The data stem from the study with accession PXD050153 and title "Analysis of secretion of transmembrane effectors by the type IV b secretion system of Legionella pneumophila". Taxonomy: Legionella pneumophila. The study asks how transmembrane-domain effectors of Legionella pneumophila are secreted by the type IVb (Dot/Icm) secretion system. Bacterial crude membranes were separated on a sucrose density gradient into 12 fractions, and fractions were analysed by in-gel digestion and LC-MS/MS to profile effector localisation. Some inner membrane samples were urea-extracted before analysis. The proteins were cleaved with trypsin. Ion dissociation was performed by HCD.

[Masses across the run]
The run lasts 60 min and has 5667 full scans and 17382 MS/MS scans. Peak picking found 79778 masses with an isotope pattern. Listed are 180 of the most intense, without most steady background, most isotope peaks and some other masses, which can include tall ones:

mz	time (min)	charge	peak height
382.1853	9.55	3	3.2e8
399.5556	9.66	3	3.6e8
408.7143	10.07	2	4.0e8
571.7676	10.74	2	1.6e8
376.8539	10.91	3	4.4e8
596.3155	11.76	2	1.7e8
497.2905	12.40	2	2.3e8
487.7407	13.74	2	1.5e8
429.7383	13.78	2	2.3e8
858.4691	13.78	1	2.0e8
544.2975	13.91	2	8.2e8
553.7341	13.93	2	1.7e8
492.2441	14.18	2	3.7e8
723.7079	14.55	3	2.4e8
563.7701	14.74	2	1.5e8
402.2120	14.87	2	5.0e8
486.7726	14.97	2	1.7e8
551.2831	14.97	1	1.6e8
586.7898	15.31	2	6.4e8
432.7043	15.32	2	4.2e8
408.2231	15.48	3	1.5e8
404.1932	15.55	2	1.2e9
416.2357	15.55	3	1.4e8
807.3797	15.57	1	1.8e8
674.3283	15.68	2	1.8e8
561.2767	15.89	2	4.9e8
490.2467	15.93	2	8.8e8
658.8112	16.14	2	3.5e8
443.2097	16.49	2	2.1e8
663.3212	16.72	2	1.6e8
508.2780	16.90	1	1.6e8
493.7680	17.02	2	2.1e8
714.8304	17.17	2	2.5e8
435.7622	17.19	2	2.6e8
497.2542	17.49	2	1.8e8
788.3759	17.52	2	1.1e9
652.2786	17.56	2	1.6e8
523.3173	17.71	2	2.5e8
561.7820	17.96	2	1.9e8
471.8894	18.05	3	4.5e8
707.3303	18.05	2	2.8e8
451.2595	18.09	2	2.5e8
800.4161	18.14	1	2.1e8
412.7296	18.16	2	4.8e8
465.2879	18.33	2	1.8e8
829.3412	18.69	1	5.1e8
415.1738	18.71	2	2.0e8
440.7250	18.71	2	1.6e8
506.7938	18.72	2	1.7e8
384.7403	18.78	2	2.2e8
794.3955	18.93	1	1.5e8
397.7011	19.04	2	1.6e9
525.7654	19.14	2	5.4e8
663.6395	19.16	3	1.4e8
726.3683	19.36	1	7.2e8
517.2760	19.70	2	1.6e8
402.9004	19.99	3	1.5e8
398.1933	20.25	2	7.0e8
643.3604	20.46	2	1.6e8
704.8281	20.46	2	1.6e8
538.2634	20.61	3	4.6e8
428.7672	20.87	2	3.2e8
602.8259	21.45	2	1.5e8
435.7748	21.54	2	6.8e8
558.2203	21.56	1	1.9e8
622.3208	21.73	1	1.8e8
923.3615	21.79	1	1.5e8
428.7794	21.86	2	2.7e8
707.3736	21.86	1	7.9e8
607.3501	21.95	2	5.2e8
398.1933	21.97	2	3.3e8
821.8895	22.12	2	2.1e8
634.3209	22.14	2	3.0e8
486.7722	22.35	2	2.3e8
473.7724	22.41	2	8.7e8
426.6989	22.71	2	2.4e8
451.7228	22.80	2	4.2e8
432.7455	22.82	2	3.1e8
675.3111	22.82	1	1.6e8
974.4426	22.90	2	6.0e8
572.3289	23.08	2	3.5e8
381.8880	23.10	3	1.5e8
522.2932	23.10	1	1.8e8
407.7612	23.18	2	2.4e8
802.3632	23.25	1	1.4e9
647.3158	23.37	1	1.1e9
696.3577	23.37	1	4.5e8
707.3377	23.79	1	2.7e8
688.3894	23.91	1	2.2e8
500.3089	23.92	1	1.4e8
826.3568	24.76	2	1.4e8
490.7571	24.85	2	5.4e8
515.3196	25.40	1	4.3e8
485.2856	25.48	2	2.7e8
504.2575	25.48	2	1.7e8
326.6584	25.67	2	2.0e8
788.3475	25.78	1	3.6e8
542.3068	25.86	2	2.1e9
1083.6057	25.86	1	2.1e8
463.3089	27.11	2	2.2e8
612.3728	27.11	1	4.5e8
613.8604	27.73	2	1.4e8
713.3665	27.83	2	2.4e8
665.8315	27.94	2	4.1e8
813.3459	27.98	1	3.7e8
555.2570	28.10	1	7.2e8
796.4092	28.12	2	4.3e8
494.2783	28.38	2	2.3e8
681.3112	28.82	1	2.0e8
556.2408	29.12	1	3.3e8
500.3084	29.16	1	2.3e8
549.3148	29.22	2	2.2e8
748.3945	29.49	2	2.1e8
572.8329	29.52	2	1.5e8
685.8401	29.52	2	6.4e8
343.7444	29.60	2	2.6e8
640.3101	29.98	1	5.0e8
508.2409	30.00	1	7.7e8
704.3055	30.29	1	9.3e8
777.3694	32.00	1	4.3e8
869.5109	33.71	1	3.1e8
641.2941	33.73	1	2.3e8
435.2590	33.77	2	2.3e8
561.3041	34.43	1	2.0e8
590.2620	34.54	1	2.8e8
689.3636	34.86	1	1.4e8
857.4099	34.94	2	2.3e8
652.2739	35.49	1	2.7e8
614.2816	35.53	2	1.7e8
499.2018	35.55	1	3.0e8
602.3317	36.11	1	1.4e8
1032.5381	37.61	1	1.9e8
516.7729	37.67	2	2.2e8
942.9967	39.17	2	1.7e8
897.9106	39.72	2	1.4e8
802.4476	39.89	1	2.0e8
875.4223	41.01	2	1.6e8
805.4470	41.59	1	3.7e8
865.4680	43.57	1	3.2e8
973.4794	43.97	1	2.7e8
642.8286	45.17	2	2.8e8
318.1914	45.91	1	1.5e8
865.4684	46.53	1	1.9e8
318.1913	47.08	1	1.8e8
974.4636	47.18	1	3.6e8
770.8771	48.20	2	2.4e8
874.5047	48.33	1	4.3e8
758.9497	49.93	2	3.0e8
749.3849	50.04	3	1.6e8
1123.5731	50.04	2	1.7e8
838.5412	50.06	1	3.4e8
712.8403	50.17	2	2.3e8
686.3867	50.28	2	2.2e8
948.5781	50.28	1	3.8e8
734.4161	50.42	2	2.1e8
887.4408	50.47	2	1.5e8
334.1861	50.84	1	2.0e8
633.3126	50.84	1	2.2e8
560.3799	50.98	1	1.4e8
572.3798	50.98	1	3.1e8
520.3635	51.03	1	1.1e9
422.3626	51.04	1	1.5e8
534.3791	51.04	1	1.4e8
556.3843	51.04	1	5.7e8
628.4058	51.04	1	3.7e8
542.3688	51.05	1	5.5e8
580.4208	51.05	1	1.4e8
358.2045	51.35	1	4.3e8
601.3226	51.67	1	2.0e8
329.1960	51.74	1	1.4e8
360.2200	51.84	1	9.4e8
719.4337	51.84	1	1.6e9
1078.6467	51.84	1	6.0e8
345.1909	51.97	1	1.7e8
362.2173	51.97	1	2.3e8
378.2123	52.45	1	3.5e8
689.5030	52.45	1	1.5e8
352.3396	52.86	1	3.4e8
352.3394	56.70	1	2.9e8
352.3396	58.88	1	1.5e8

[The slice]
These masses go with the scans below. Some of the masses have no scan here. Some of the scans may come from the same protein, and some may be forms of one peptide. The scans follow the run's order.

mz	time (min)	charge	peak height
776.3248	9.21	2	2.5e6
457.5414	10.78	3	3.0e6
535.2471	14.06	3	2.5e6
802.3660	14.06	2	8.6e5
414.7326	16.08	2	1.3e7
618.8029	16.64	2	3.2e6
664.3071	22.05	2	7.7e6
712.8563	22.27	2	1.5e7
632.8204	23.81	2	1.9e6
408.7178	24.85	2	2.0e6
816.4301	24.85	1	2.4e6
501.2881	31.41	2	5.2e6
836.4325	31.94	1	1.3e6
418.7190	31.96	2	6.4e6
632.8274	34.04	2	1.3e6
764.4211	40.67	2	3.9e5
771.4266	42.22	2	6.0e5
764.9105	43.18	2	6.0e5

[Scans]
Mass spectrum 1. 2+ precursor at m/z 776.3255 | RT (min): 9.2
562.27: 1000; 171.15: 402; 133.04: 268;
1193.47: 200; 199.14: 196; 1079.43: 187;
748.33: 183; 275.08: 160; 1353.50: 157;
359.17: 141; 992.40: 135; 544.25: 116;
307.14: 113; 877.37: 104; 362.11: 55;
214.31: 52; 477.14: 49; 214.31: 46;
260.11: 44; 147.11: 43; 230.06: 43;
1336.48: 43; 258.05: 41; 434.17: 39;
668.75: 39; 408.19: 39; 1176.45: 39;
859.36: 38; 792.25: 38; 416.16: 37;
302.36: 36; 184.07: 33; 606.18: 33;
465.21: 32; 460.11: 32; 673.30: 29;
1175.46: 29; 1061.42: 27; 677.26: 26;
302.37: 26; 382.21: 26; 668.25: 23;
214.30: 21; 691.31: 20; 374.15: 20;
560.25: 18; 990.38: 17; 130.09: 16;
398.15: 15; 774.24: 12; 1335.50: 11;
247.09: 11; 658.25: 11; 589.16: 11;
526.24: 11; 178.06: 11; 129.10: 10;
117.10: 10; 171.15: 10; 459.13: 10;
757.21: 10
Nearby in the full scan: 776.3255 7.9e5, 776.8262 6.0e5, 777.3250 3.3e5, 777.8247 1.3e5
ID: VVC(+57.02)NSDEGEPGTC(+57.02)K (very strong, 99%)
Fragment matches: y1 at 147.11, y2 at 307.14, y3 at 408.19, y4 at 465.21, y5 at 562.27, y6 at 691.31, y7 at 748.33, y8 at 877.37, y9 at 992.40, y10 at 1079.43, y11 at 1193.47, y12 at 1353.50, y12^2 at 677.26, b2 at 199.14, b3 at 359.17, b5 at 560.25, b9 at 990.38, y1-H2O at 129.10, y1-NH3 at 130.09, y5-H2O at 544.25, y6-H2O at 673.30, y8-H2O at 859.36, y10-H2O at 1061.42, y11-H2O at 1175.46, y11-NH3 at 1176.45, y12-H2O at 1335.50, y12-NH3 at 1336.48, y12-H2O^2 at 668.25, y12-NH3^2 at 668.75, b6-NH3 at 658.25, a2 at 171.15, int C(+57.02)N-CO at 247.09, int VC(+57.02) at 260.11, int C(+57.02)N at 275.08, int C(+57.02)NS at 362.11, int VC(+57.02)N at 374.15, int PGTC(+57.02) at 416.16, int C(+57.02)NSD at 477.14, imm(C(cam)) at 133.04

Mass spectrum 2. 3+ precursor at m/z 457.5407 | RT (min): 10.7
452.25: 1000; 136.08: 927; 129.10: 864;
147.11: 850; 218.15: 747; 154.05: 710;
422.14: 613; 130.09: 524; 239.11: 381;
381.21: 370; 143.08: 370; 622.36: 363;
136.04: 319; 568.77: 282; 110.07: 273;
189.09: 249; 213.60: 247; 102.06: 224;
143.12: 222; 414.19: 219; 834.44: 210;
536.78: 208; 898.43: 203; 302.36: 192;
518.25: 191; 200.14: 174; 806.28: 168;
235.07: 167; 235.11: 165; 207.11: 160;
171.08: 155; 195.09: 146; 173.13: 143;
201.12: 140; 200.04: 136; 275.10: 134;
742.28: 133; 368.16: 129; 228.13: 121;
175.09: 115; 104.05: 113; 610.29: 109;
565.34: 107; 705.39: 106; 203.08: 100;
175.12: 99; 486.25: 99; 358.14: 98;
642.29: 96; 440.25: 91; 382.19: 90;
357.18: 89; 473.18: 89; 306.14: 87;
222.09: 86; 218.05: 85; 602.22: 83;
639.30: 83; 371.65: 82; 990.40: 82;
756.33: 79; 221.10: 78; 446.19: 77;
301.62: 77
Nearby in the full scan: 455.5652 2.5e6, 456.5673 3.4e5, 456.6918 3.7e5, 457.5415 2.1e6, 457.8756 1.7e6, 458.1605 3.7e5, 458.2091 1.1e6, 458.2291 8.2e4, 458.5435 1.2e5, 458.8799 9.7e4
ID: SM(+15.99)THEM(+15.99)GIAYAK (very strong, 99%)
Fragment matches: y1 at 147.11, y2 at 218.15, y3 at 381.21, y4 at 452.25, y5 at 565.34, y6 at 622.36, y8 at 898.43, y9^2 at 518.25, y10^2 at 568.77, y11^2 at 642.29, b2 at 235.07, b4 at 473.18, b5 at 602.22, b5^2 at 301.62, b7 at 806.28, b9 at 990.40, y1-H2O at 129.10, y1-NH3 at 130.09, y2-H2O at 200.14, y2-NH3 at 201.12, y7-CH4SO at 705.39, y8-CH4SO at 834.44, y9-CH4SO^2 at 486.25, y10-CH4SO^2 at 536.78, y11-CH4SO^2 at 610.29, b2-CH4SO at 171.08, b7-CH4SO at 742.28, int AY-CO at 207.11, int TH-H2O at 221.10, int AY at 235.11, int TH at 239.11, int AYA at 306.14, int THE at 368.16, imm(E) at 102.06, imm(M) at 104.05, imm(H) at 110.07, imm(Y) at 136.08

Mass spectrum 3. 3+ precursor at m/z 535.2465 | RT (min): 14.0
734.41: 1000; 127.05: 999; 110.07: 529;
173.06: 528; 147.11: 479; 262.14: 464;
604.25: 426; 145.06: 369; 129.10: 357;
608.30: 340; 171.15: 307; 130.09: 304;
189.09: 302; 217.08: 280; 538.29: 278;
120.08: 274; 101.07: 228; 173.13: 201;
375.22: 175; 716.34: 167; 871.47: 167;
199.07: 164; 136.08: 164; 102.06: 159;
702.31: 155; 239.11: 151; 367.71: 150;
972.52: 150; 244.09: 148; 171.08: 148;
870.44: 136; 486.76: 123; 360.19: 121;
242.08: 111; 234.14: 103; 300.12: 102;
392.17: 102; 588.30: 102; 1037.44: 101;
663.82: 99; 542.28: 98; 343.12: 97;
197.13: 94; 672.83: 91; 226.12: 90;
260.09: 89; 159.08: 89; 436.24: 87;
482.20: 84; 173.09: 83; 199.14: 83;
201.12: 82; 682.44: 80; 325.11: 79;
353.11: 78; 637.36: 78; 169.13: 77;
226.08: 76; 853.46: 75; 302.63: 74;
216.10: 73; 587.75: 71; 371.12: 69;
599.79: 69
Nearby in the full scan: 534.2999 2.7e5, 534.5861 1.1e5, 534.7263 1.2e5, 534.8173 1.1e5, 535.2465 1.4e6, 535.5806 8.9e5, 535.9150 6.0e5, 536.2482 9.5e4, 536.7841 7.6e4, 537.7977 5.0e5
ID: GDSENETHPVYIDK (very strong, 99%)
Fragment matches: y1 at 147.11, y2 at 262.14, y3 at 375.22, y4 at 538.29, y5 at 637.36, y6 at 734.41, y6^2 at 367.71, y7 at 871.47, y7^2 at 436.24, y8 at 972.52, y8^2 at 486.76, y10^2 at 608.30, y11^2 at 672.83, y12^2 at 716.34, b2 at 173.06, b3 at 260.09, y1-H2O at 129.10, y1-NH3 at 130.09, y7-H2O at 853.46, y9-H2O^2 at 542.28, y10-NH3^2 at 599.79, y11-H2O^2 at 663.82, b3-H2O at 242.08, b4-H2O at 371.12, a2 at 145.06, int PV-CO at 169.13, int SE-CO at 189.09, int PV at 197.13, int SE-H2O at 199.07, int EN-CO at 216.10, int SE at 217.08, int EN-H2O at 226.08, int TH at 239.11, int EN at 244.09, int PVY at 360.19, int NETH at 482.20, int PVYID at 588.30, imm(E) at 102.06, imm(H) at 110.07, imm(Y) at 136.08

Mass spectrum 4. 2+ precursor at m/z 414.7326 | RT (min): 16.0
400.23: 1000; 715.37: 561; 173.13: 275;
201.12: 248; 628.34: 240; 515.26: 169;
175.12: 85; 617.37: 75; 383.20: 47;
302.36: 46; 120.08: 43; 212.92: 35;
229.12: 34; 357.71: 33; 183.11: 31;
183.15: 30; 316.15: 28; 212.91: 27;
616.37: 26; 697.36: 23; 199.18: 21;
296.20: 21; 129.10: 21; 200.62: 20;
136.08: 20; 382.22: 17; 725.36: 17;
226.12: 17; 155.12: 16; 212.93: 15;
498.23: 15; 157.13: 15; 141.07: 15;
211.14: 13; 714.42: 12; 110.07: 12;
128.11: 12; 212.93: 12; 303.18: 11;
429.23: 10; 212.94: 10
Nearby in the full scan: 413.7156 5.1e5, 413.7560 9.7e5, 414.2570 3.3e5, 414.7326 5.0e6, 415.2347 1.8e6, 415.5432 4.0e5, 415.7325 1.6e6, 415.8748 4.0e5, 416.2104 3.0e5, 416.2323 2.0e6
ID: ISIDPQR (very strong, 99%)
Fragment matches: y1 at 175.12, y2 at 303.18, y3 at 400.23, y4 at 515.26, y5 at 628.34, y6 at 715.37, b2 at 201.12, b4 at 429.23, y3-H2O at 382.22, y3-NH3 at 383.20, y4-NH3 at 498.23, y6-H2O at 697.36, b2-H2O at 183.11, b3-H2O at 296.20, a2 at 173.13, int PQ at 226.12, int ID at 229.12, int SID at 316.15

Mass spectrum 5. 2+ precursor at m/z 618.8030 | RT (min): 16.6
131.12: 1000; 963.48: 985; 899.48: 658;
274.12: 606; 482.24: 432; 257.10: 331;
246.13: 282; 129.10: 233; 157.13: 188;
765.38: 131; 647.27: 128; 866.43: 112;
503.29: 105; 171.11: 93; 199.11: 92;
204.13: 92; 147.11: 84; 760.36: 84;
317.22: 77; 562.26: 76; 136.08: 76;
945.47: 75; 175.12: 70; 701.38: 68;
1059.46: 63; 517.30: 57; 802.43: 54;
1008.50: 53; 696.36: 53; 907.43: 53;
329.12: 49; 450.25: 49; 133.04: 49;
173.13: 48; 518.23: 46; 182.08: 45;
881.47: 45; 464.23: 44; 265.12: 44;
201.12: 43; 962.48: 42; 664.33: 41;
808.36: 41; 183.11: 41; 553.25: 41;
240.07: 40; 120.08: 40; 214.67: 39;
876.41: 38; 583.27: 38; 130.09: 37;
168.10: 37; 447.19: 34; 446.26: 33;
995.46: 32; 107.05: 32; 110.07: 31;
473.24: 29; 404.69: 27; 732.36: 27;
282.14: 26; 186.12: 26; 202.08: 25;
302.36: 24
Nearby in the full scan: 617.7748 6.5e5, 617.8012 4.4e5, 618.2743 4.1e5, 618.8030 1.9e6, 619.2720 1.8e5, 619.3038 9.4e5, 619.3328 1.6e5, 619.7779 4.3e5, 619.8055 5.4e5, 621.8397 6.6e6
ID: LC(+57.02)PTTM(+15.99)AELGK (very strong, 99%)
Fragment matches: y1 at 147.11, y2 at 204.13, y3 at 317.22, y4 at 446.26, y5 at 517.30, y6 at 664.33, y7 at 765.38, y8 at 866.43, y9 at 963.48, y9^2 at 482.24, y10^2 at 562.26, b2 at 274.12, y1-H2O at 129.10, y1-NH3 at 130.09, y2-H2O at 186.12, y7-CH4SO at 701.38, y8-CH4SO at 802.43, y9-CH4SO at 899.48, y9-H2O at 945.47, y9-CH4SO^2 at 450.25, y9-H2O^2 at 473.24, y10-H2O^2 at 553.25, a2 at 246.13, int LG at 171.11, int PT at 199.11, int PTTM(+15.99) at 447.19, int PTTM(+15.99)A at 518.23, int PTTM(+15.99)AE at 647.27, imm(C(cam)) at 133.04

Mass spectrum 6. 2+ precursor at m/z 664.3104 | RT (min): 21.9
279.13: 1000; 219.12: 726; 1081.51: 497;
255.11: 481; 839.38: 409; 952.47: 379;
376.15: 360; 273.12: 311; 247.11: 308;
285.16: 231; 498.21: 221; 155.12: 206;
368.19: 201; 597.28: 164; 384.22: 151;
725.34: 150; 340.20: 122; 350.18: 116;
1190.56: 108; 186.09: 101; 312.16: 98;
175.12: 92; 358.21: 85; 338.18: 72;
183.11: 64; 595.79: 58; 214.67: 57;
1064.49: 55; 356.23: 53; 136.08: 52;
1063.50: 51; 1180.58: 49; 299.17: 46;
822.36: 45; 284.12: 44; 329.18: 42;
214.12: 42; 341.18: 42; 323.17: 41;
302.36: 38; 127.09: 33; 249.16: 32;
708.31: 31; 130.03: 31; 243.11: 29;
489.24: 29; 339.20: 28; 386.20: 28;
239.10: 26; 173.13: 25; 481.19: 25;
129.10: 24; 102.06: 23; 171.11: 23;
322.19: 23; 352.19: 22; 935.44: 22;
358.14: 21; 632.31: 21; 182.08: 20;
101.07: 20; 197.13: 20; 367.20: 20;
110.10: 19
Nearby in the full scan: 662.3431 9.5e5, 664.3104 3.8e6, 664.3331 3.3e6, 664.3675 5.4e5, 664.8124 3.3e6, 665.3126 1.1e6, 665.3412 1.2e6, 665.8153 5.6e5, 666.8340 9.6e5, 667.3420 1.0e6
ID: M(+15.99)VELNQVC(+57.02)YR (very strong, 99%)
Fragment matches: y1 at 175.12, y2 at 338.18, y3 at 498.21, y4 at 597.28, y5 at 725.34, y6 at 839.38, y7 at 952.47, y8 at 1081.51, y9 at 1180.58, b2 at 247.11, b3 at 376.15, b4 at 489.24, y3-NH3 at 481.19, y5-NH3 at 708.31, y6-NH3 at 822.36, y7-NH3 at 935.44, y8-H2O at 1063.50, y8-NH3 at 1064.49, b2-CH4SO at 183.11, b3-CH4SO at 312.16, b3-H2O at 358.14, a2 at 219.12, precursor-CH4SO^2 at 632.31, int NQ at 243.11, imm(Q) at 101.07, imm(E) at 102.06, imm(Y) at 136.08

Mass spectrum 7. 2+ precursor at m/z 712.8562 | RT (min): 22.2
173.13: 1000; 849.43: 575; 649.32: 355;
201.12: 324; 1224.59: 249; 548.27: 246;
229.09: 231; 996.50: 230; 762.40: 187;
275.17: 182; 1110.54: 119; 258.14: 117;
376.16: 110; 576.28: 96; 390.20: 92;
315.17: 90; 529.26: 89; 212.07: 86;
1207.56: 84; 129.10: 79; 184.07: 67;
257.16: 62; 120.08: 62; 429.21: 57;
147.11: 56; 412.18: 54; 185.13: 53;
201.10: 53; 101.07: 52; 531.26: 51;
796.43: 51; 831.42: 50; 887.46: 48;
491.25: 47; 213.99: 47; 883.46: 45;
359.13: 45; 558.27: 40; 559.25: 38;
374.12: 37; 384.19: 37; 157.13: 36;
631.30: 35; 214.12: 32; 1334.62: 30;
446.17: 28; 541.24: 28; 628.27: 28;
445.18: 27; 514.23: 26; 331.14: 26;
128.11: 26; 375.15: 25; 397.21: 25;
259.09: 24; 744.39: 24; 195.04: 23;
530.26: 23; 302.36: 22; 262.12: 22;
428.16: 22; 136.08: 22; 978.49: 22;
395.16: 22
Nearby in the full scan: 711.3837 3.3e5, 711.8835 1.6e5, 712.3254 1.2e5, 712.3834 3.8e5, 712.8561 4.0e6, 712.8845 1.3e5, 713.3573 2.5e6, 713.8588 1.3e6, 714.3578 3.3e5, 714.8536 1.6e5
ID: TVNNFSLTGTDQK (very strong, 99%)
Fragment matches: y1 at 147.11, y2 at 275.17, y3 at 390.20, y4 at 491.25, y5 at 548.27, y6 at 649.32, y7 at 762.40, y8 at 849.43, y9 at 996.50, y10 at 1110.54, y11 at 1224.59, b2 at 201.12, b3 at 315.17, b4 at 429.21, b5 at 576.28, y1-H2O at 129.10, y2-H2O at 257.16, y2-NH3 at 258.14, y5-H2O at 530.26, y6-H2O at 631.30, y7-H2O at 744.39, y8-H2O at 831.42, y9-H2O at 978.49, y11-NH3 at 1207.56, b4-NH3 at 412.18, b5-H2O at 558.27, b5-NH3 at 559.25, a2 at 173.13, int NN-CO at 201.10, int VN at 214.12, int NN at 229.09, int NF at 262.12, int TGTD at 375.15, int NNF at 376.16, imm(Q) at 101.07, imm(F) at 120.08

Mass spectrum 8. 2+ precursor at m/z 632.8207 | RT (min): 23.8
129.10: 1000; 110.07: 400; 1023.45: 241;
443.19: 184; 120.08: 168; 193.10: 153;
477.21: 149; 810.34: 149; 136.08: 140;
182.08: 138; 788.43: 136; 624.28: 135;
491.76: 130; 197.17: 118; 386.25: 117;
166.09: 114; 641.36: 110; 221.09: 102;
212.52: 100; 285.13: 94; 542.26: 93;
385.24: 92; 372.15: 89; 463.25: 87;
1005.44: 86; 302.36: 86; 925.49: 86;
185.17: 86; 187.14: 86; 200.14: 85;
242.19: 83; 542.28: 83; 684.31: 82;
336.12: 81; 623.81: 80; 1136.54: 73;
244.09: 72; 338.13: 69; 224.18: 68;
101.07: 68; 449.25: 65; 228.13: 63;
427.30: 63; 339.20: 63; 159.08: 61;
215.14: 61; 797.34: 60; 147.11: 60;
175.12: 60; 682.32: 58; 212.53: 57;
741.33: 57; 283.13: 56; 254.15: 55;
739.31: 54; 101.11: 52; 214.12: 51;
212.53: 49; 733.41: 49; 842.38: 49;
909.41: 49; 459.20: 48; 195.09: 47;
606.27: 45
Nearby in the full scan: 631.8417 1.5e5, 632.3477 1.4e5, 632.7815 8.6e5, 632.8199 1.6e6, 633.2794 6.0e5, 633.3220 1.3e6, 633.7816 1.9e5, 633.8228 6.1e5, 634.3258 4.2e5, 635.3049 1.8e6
ID: KINVADFHGTY (very strong, 99%)
Fragment matches: y1 at 182.08, y2 at 283.13, y4 at 477.21, y5 at 624.28, y6 at 739.31, y7 at 810.34, y8 at 909.41, y9 at 1023.45, y10 at 1136.54, b2 at 242.19, b6 at 641.36, b7 at 788.43, b8 at 925.49, b8^2 at 463.25, b9^2 at 491.76, b10^2 at 542.28, y4-H2O at 459.20, y5-H2O at 606.27, y9-H2O at 1005.44, b2-H2O at 224.18, b3-NH3 at 339.20, a1 at 101.11, precursor-H2O^2 at 623.81, int GT at 159.08, int HG at 195.09, int IN-CO at 200.14, int NV at 214.12, int IN at 228.13, int FH at 285.13, imm(H) at 110.07, imm(F) at 120.08, imm(Y) at 136.08

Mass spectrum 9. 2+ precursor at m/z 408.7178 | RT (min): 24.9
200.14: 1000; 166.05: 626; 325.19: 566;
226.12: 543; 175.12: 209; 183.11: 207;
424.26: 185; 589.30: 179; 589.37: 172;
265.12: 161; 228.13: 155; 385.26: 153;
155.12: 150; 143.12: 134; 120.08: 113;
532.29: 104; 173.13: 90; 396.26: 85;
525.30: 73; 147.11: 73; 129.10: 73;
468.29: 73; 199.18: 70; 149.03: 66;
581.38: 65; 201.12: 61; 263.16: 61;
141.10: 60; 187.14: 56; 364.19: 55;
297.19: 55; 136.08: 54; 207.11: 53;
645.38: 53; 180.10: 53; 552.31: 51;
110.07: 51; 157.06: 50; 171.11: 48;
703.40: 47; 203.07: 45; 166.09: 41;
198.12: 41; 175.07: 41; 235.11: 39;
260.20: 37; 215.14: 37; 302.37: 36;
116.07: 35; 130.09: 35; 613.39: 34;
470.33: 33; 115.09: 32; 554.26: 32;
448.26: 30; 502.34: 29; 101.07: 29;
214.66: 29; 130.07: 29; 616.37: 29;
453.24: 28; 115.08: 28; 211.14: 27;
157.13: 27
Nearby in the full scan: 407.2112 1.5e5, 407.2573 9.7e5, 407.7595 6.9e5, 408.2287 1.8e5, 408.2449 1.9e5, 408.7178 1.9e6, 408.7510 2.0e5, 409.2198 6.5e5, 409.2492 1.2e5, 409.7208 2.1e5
ID: NLPQVVM(+15.99) (strong, 95%)
Fragment matches: y1 at 166.05, y2 at 265.12, y3 at 364.19, y5 at 589.30, b2 at 228.13, b3 at 325.19, b4 at 453.24, b5 at 552.31, y2-CH4SO at 201.12, y5-CH4SO at 525.30, a2 at 200.14, a3 at 297.19, int PQ-CO at 198.12, int LP at 211.14, int PQ at 226.12, int PQVV at 424.26, imm(Q) at 101.07

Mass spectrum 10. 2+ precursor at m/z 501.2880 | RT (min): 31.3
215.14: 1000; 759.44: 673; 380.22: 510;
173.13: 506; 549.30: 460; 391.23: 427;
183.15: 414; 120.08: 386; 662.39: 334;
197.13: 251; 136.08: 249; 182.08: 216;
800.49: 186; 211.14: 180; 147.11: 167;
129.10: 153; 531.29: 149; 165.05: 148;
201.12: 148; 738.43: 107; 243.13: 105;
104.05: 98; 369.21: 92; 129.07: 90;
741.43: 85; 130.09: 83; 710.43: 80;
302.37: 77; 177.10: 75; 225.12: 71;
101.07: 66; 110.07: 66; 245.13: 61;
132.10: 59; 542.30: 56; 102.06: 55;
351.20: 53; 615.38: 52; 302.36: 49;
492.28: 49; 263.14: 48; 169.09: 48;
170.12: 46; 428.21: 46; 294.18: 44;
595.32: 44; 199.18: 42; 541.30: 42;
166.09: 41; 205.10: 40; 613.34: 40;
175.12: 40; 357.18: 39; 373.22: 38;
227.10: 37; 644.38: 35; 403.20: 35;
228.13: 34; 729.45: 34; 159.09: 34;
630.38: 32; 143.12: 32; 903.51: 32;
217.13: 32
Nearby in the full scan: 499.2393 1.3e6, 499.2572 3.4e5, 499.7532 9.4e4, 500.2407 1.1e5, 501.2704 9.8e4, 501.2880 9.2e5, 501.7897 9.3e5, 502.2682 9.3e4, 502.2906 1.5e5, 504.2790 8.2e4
ID: EIPLGTPFK (very strong, 99%)
Fragment matches: y1 at 147.11, y2 at 294.18, y3 at 391.23, y4 at 492.28, y5 at 549.30, y6 at 662.39, y7 at 759.44, y7^2 at 380.22, b2 at 243.13, y1-H2O at 129.10, y1-NH3 at 130.09, y3-H2O at 373.22, y5-H2O at 531.29, y6-H2O at 644.38, y7-H2O at 741.43, b2-H2O at 225.12, a1 at 102.06, a2 at 215.14, int IP-CO at 183.15, int IP at 211.14, int PF-CO at 217.13, int PF at 245.13, int PLGT at 369.21, int GTPF at 403.20, int PLGTPF at 613.34, imm(F) at 120.08

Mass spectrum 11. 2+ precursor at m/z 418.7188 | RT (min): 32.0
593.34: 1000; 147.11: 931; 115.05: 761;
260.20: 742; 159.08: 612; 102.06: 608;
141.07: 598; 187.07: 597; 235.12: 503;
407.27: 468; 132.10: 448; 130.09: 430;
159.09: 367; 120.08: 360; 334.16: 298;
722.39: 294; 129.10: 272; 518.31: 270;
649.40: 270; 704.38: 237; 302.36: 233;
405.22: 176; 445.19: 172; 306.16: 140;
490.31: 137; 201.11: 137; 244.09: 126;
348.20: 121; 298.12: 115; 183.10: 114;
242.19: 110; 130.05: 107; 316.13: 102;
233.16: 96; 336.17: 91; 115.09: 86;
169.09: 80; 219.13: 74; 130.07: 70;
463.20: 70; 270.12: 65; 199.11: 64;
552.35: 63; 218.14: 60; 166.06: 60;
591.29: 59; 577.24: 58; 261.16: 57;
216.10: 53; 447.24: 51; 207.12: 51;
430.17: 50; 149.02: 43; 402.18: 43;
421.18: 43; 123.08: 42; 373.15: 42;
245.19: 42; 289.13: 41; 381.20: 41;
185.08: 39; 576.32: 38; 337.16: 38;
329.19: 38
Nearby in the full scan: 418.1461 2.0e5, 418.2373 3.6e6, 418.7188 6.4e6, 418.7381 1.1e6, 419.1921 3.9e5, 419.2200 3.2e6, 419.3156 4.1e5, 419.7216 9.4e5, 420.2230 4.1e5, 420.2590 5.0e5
ID: GGEWFLK (very strong, 98%)
Fragment matches: y1 at 147.11, y2 at 260.20, y3 at 407.27, y4 at 593.34, y5 at 722.39, b2 at 115.05, b3 at 244.09, b4 at 430.17, b5 at 577.24, y1-H2O at 129.10, y1-NH3 at 130.09, y2-H2O at 242.19, y4-NH3 at 576.32, y5-H2O at 704.38, y6-H2O^2 at 381.20, a3 at 216.10, a4 at 402.18, int GE-CO at 159.08, int GE at 187.07, int FL-CO at 233.16, int FL at 261.16, int EW-H2O at 298.12, int WF-CO at 306.16, int EW at 316.13, int WF at 334.16, int GEW at 373.15, int EWF-H2O at 445.19, int WFL at 447.24, int EWF at 463.20, imm(E) at 102.06, imm(F) at 120.08, imm(W) at 159.09

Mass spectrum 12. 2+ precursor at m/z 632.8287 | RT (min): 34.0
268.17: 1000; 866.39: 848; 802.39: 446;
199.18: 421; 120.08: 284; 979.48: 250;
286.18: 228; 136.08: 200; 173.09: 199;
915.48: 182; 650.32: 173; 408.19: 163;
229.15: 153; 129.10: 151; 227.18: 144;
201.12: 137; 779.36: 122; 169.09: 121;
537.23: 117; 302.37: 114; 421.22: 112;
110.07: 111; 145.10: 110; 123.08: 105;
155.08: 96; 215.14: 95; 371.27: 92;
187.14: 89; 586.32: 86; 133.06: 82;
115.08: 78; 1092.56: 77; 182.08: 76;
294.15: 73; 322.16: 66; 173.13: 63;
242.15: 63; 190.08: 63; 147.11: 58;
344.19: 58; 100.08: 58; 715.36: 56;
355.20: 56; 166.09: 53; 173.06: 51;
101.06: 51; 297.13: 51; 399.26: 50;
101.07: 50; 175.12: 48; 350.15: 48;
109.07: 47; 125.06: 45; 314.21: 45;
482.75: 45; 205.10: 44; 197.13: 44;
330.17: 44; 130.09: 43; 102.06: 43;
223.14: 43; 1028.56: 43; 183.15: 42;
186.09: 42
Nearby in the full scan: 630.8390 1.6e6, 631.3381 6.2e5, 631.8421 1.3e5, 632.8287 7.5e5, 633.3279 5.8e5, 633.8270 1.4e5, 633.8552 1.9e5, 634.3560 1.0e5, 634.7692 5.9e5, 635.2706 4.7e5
ID: ATLISELENM(+15.99)K (very strong, 99%)
Fragment matches: y1 at 147.11, y2 at 294.15, y3 at 408.19, y4 at 537.23, y5 at 650.32, y6 at 779.36, y7 at 866.39, y8 at 979.48, y9 at 1092.56, b2 at 173.09, b3 at 286.18, b4 at 399.26, y1-H2O at 129.10, y1-NH3 at 130.09, y3-CH4SO at 344.19, y5-CH4SO at 586.32, y6-CH4SO at 715.36, y7-CH4SO at 802.39, y8-CH4SO at 915.48, y9-CH4SO at 1028.56, b2-H2O at 155.08, b3-H2O at 268.17, a2 at 145.10, a4 at 371.27, int IS-CO at 173.13, int TL-CO at 187.14, int TL-H2O at 197.13, int LI-CO at 199.18, int IS at 201.12, int TL at 215.14, int LI at 227.18, int LIS at 314.21, int ISE at 330.17, imm(E) at 102.06

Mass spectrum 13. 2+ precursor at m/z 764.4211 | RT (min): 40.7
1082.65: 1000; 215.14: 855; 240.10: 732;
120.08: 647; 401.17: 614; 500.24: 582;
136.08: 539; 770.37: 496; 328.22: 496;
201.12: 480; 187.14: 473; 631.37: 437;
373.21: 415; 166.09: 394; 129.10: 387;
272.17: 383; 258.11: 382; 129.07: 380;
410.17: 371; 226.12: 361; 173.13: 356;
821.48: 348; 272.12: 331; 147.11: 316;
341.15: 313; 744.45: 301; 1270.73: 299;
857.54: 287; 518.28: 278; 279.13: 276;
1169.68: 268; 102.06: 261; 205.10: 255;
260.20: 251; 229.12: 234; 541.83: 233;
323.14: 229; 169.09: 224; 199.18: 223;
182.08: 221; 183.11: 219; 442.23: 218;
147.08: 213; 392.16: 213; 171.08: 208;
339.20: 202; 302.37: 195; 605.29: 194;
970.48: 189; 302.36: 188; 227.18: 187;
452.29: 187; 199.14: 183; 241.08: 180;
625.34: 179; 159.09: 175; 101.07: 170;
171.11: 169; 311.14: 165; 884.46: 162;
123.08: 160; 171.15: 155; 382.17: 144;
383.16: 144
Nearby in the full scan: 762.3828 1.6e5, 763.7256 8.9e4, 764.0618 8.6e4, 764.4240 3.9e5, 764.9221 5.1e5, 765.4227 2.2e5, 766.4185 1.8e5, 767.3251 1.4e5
ID: EQTSPQLIIEELK (very strong, 99%)
Fragment matches: y1 at 147.11, y2 at 260.20, y4 at 518.28, y5 at 631.37, y6 at 744.45, y7 at 857.54, y9 at 1082.65, y9^2 at 541.83, y10 at 1169.68, y11 at 1270.73, b2 at 258.11, y1-H2O at 129.10, b2-H2O at 240.10, b2-NH3 at 241.08, b3-H2O at 341.15, a1 at 102.06, int PQL at 339.20, int PQLI at 452.29, imm(Q) at 101.07

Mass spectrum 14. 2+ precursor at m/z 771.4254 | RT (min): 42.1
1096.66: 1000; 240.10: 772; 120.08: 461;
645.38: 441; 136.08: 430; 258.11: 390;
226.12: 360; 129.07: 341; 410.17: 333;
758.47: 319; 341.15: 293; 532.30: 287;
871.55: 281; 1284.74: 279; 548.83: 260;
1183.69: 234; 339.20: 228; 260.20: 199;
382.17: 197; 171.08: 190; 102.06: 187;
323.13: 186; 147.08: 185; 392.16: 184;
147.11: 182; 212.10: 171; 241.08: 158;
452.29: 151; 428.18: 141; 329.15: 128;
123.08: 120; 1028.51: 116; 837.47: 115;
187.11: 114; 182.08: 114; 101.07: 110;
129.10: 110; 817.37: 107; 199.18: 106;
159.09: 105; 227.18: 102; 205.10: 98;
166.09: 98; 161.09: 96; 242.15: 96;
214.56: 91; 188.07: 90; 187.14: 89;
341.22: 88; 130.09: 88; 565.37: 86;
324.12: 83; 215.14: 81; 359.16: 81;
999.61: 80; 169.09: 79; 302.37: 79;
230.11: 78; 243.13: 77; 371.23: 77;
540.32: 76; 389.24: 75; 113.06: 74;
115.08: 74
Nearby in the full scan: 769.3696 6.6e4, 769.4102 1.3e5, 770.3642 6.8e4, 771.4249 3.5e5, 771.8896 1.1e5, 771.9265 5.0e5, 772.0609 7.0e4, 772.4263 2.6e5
Relative to scan 13, the neutral mass is about 14.01 Da heavier. Recurring here: that scan's b2, y1 and y2. Moved by the same mass: scan 13's y4 to 532.30, y5 to 645.38, y6 to 758.47, y7 to 871.55, y9 to 1096.66.
ID: EQTSPQLIIE(+14.02)ELK (strong, 90%)
Fragment matches: y1 at 147.11, y2 at 260.20, y3 at 389.24, y4 at 532.30, y5 at 645.38, y6 at 758.47, y7 at 871.55, y8 at 999.61, y9 at 1096.66, y9^2 at 548.83, y10 at 1183.69, y11 at 1284.74, b2 at 258.11, b3 at 359.16, y1-H2O at 129.10, y1-NH3 at 130.09, y3-H2O at 371.23, y9-NH3^2 at 540.32, b2-H2O at 240.10, b2-NH3 at 241.08, b3-H2O at 341.15, b4-H2O at 428.18, a1 at 102.06, a2 at 230.11, int LI-CO at 199.18, int EL-CO at 215.14, int PQ at 226.12, int LI at 227.18, int QL at 242.15, int EL at 243.13, int PQL at 339.20, int PQLI at 452.29, int PQLII at 565.37, imm(Q) at 101.07

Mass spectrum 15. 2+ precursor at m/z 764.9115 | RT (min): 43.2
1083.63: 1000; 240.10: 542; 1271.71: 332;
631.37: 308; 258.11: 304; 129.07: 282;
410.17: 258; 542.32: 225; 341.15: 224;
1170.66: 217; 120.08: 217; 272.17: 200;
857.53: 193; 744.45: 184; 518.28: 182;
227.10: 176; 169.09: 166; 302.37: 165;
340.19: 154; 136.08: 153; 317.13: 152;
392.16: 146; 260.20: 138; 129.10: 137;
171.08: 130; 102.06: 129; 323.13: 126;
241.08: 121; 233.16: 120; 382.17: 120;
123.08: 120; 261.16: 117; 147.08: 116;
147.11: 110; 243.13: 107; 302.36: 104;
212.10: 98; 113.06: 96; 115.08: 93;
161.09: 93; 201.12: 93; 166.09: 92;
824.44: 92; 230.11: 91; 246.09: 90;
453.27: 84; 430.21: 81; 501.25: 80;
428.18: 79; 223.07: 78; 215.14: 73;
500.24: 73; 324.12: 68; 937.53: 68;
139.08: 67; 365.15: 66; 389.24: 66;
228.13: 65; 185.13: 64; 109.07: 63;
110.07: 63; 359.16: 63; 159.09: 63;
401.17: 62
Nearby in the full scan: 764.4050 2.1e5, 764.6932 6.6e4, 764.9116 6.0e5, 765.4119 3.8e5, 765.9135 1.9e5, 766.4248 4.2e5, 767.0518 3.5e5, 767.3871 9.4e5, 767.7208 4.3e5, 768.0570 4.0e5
Compared with scan 13, the neutral mass is about 0.98 Da heavier. Shared peaks include scan 13's b2, y1, y2, y4, y5, y6 and y7. Shifted by that mass, divided by the ion's charge: scan 13's y9 to 1083.63, y9^2 to 542.32, y10 to 1170.66, y11 to 1271.71.
ID: EQTSPQ(+0.98)LIIEELK (very strong, 98%)
Fragment matches: y1 at 147.11, y2 at 260.20, y3 at 389.24, y4 at 518.28, y5 at 631.37, y6 at 744.45, y7 at 857.53, y9 at 1083.63, y9^2 at 542.32, y10 at 1170.66, y11 at 1271.71, b2 at 258.11, b3 at 359.16, y1-H2O at 129.10, b2-H2O at 240.10, b2-NH3 at 241.08, b3-H2O at 341.15, b4-H2O at 428.18, a1 at 102.06, a2 at 230.11, int Q(+0.98)L-CO at 215.14, int PQ(+0.98) at 227.10, int Q(+0.98)L at 243.13, int PQ(+0.98)L at 340.19, int PQ(+0.98)LI at 453.27

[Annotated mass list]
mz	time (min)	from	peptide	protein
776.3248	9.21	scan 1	VVC(+57.02)NSDEGEPGTC(+57.02)K	nuoF
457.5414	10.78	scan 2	SM(+15.99)THEM(+15.99)GIAYAK	SCO family protein (A0A129L5N8)
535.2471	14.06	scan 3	GDSENETHPVYIDK	Uncharacterized protein (A0A133WXA4)
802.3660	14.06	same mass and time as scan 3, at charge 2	GDSENETHPVYIDK	Uncharacterized protein (A0A133WXA4)
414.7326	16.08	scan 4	ISIDPQR	SCO family protein (A0A129L5N8)
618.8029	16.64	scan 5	LC(+57.02)PTTM(+15.99)AELGK	SCO family protein (A0A129L5N8)
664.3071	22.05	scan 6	M(+15.99)VELNQVC(+57.02)YR	nuoF
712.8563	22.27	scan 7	TVNNFSLTGTDQK	SCO family protein (A0A129L5N8)
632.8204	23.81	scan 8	KINVADFHGTY	SCO family protein (A0A129L5N8)
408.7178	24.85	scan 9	NLPQVVM(+15.99)	SCO family protein (A0A129L5N8)
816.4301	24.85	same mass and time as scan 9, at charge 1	NLPQVVM(+15.99)	SCO family protein (A0A129L5N8)
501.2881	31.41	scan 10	EIPLGTPFK	nuoF
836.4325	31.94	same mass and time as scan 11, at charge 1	GGEWFLK	nuoF
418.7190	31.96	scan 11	GGEWFLK	nuoF
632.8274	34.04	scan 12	ATLISELENM(+15.99)K	Uncharacterized protein (A0A133WXA4)
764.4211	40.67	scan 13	EQTSPQLIIEELK	nuoF
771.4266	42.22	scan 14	EQTSPQLIIE(+14.02)ELK	nuoF
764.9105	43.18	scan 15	EQTSPQ(+0.98)LIIEELK	nuoF

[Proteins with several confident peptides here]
- Scans 1, 6, 10, 11, 13, 14 and 15: 5 peptides of NADH-quinone oxidoreductase subunit F (nuoF, A0AAN5PGK9). These scans cover residues 4-13, 41-53, 84-97, 229-235 and 260-268 of its 428 residues.
- Scans 2, 4, 5, 7, 8 and 9: 6 peptides of SCO family protein (JBK99_08200, A0A129L5N8). These scans cover residues 35-45, 51-63, 87-97, 109-122 and 151-162 of its 213 residues.
- Scans 3 and 12: 2 peptides of Uncharacterized protein (C3928_10510, A0A133WXA4). These scans cover residues 105-118 and 344-354 of its 435 residues.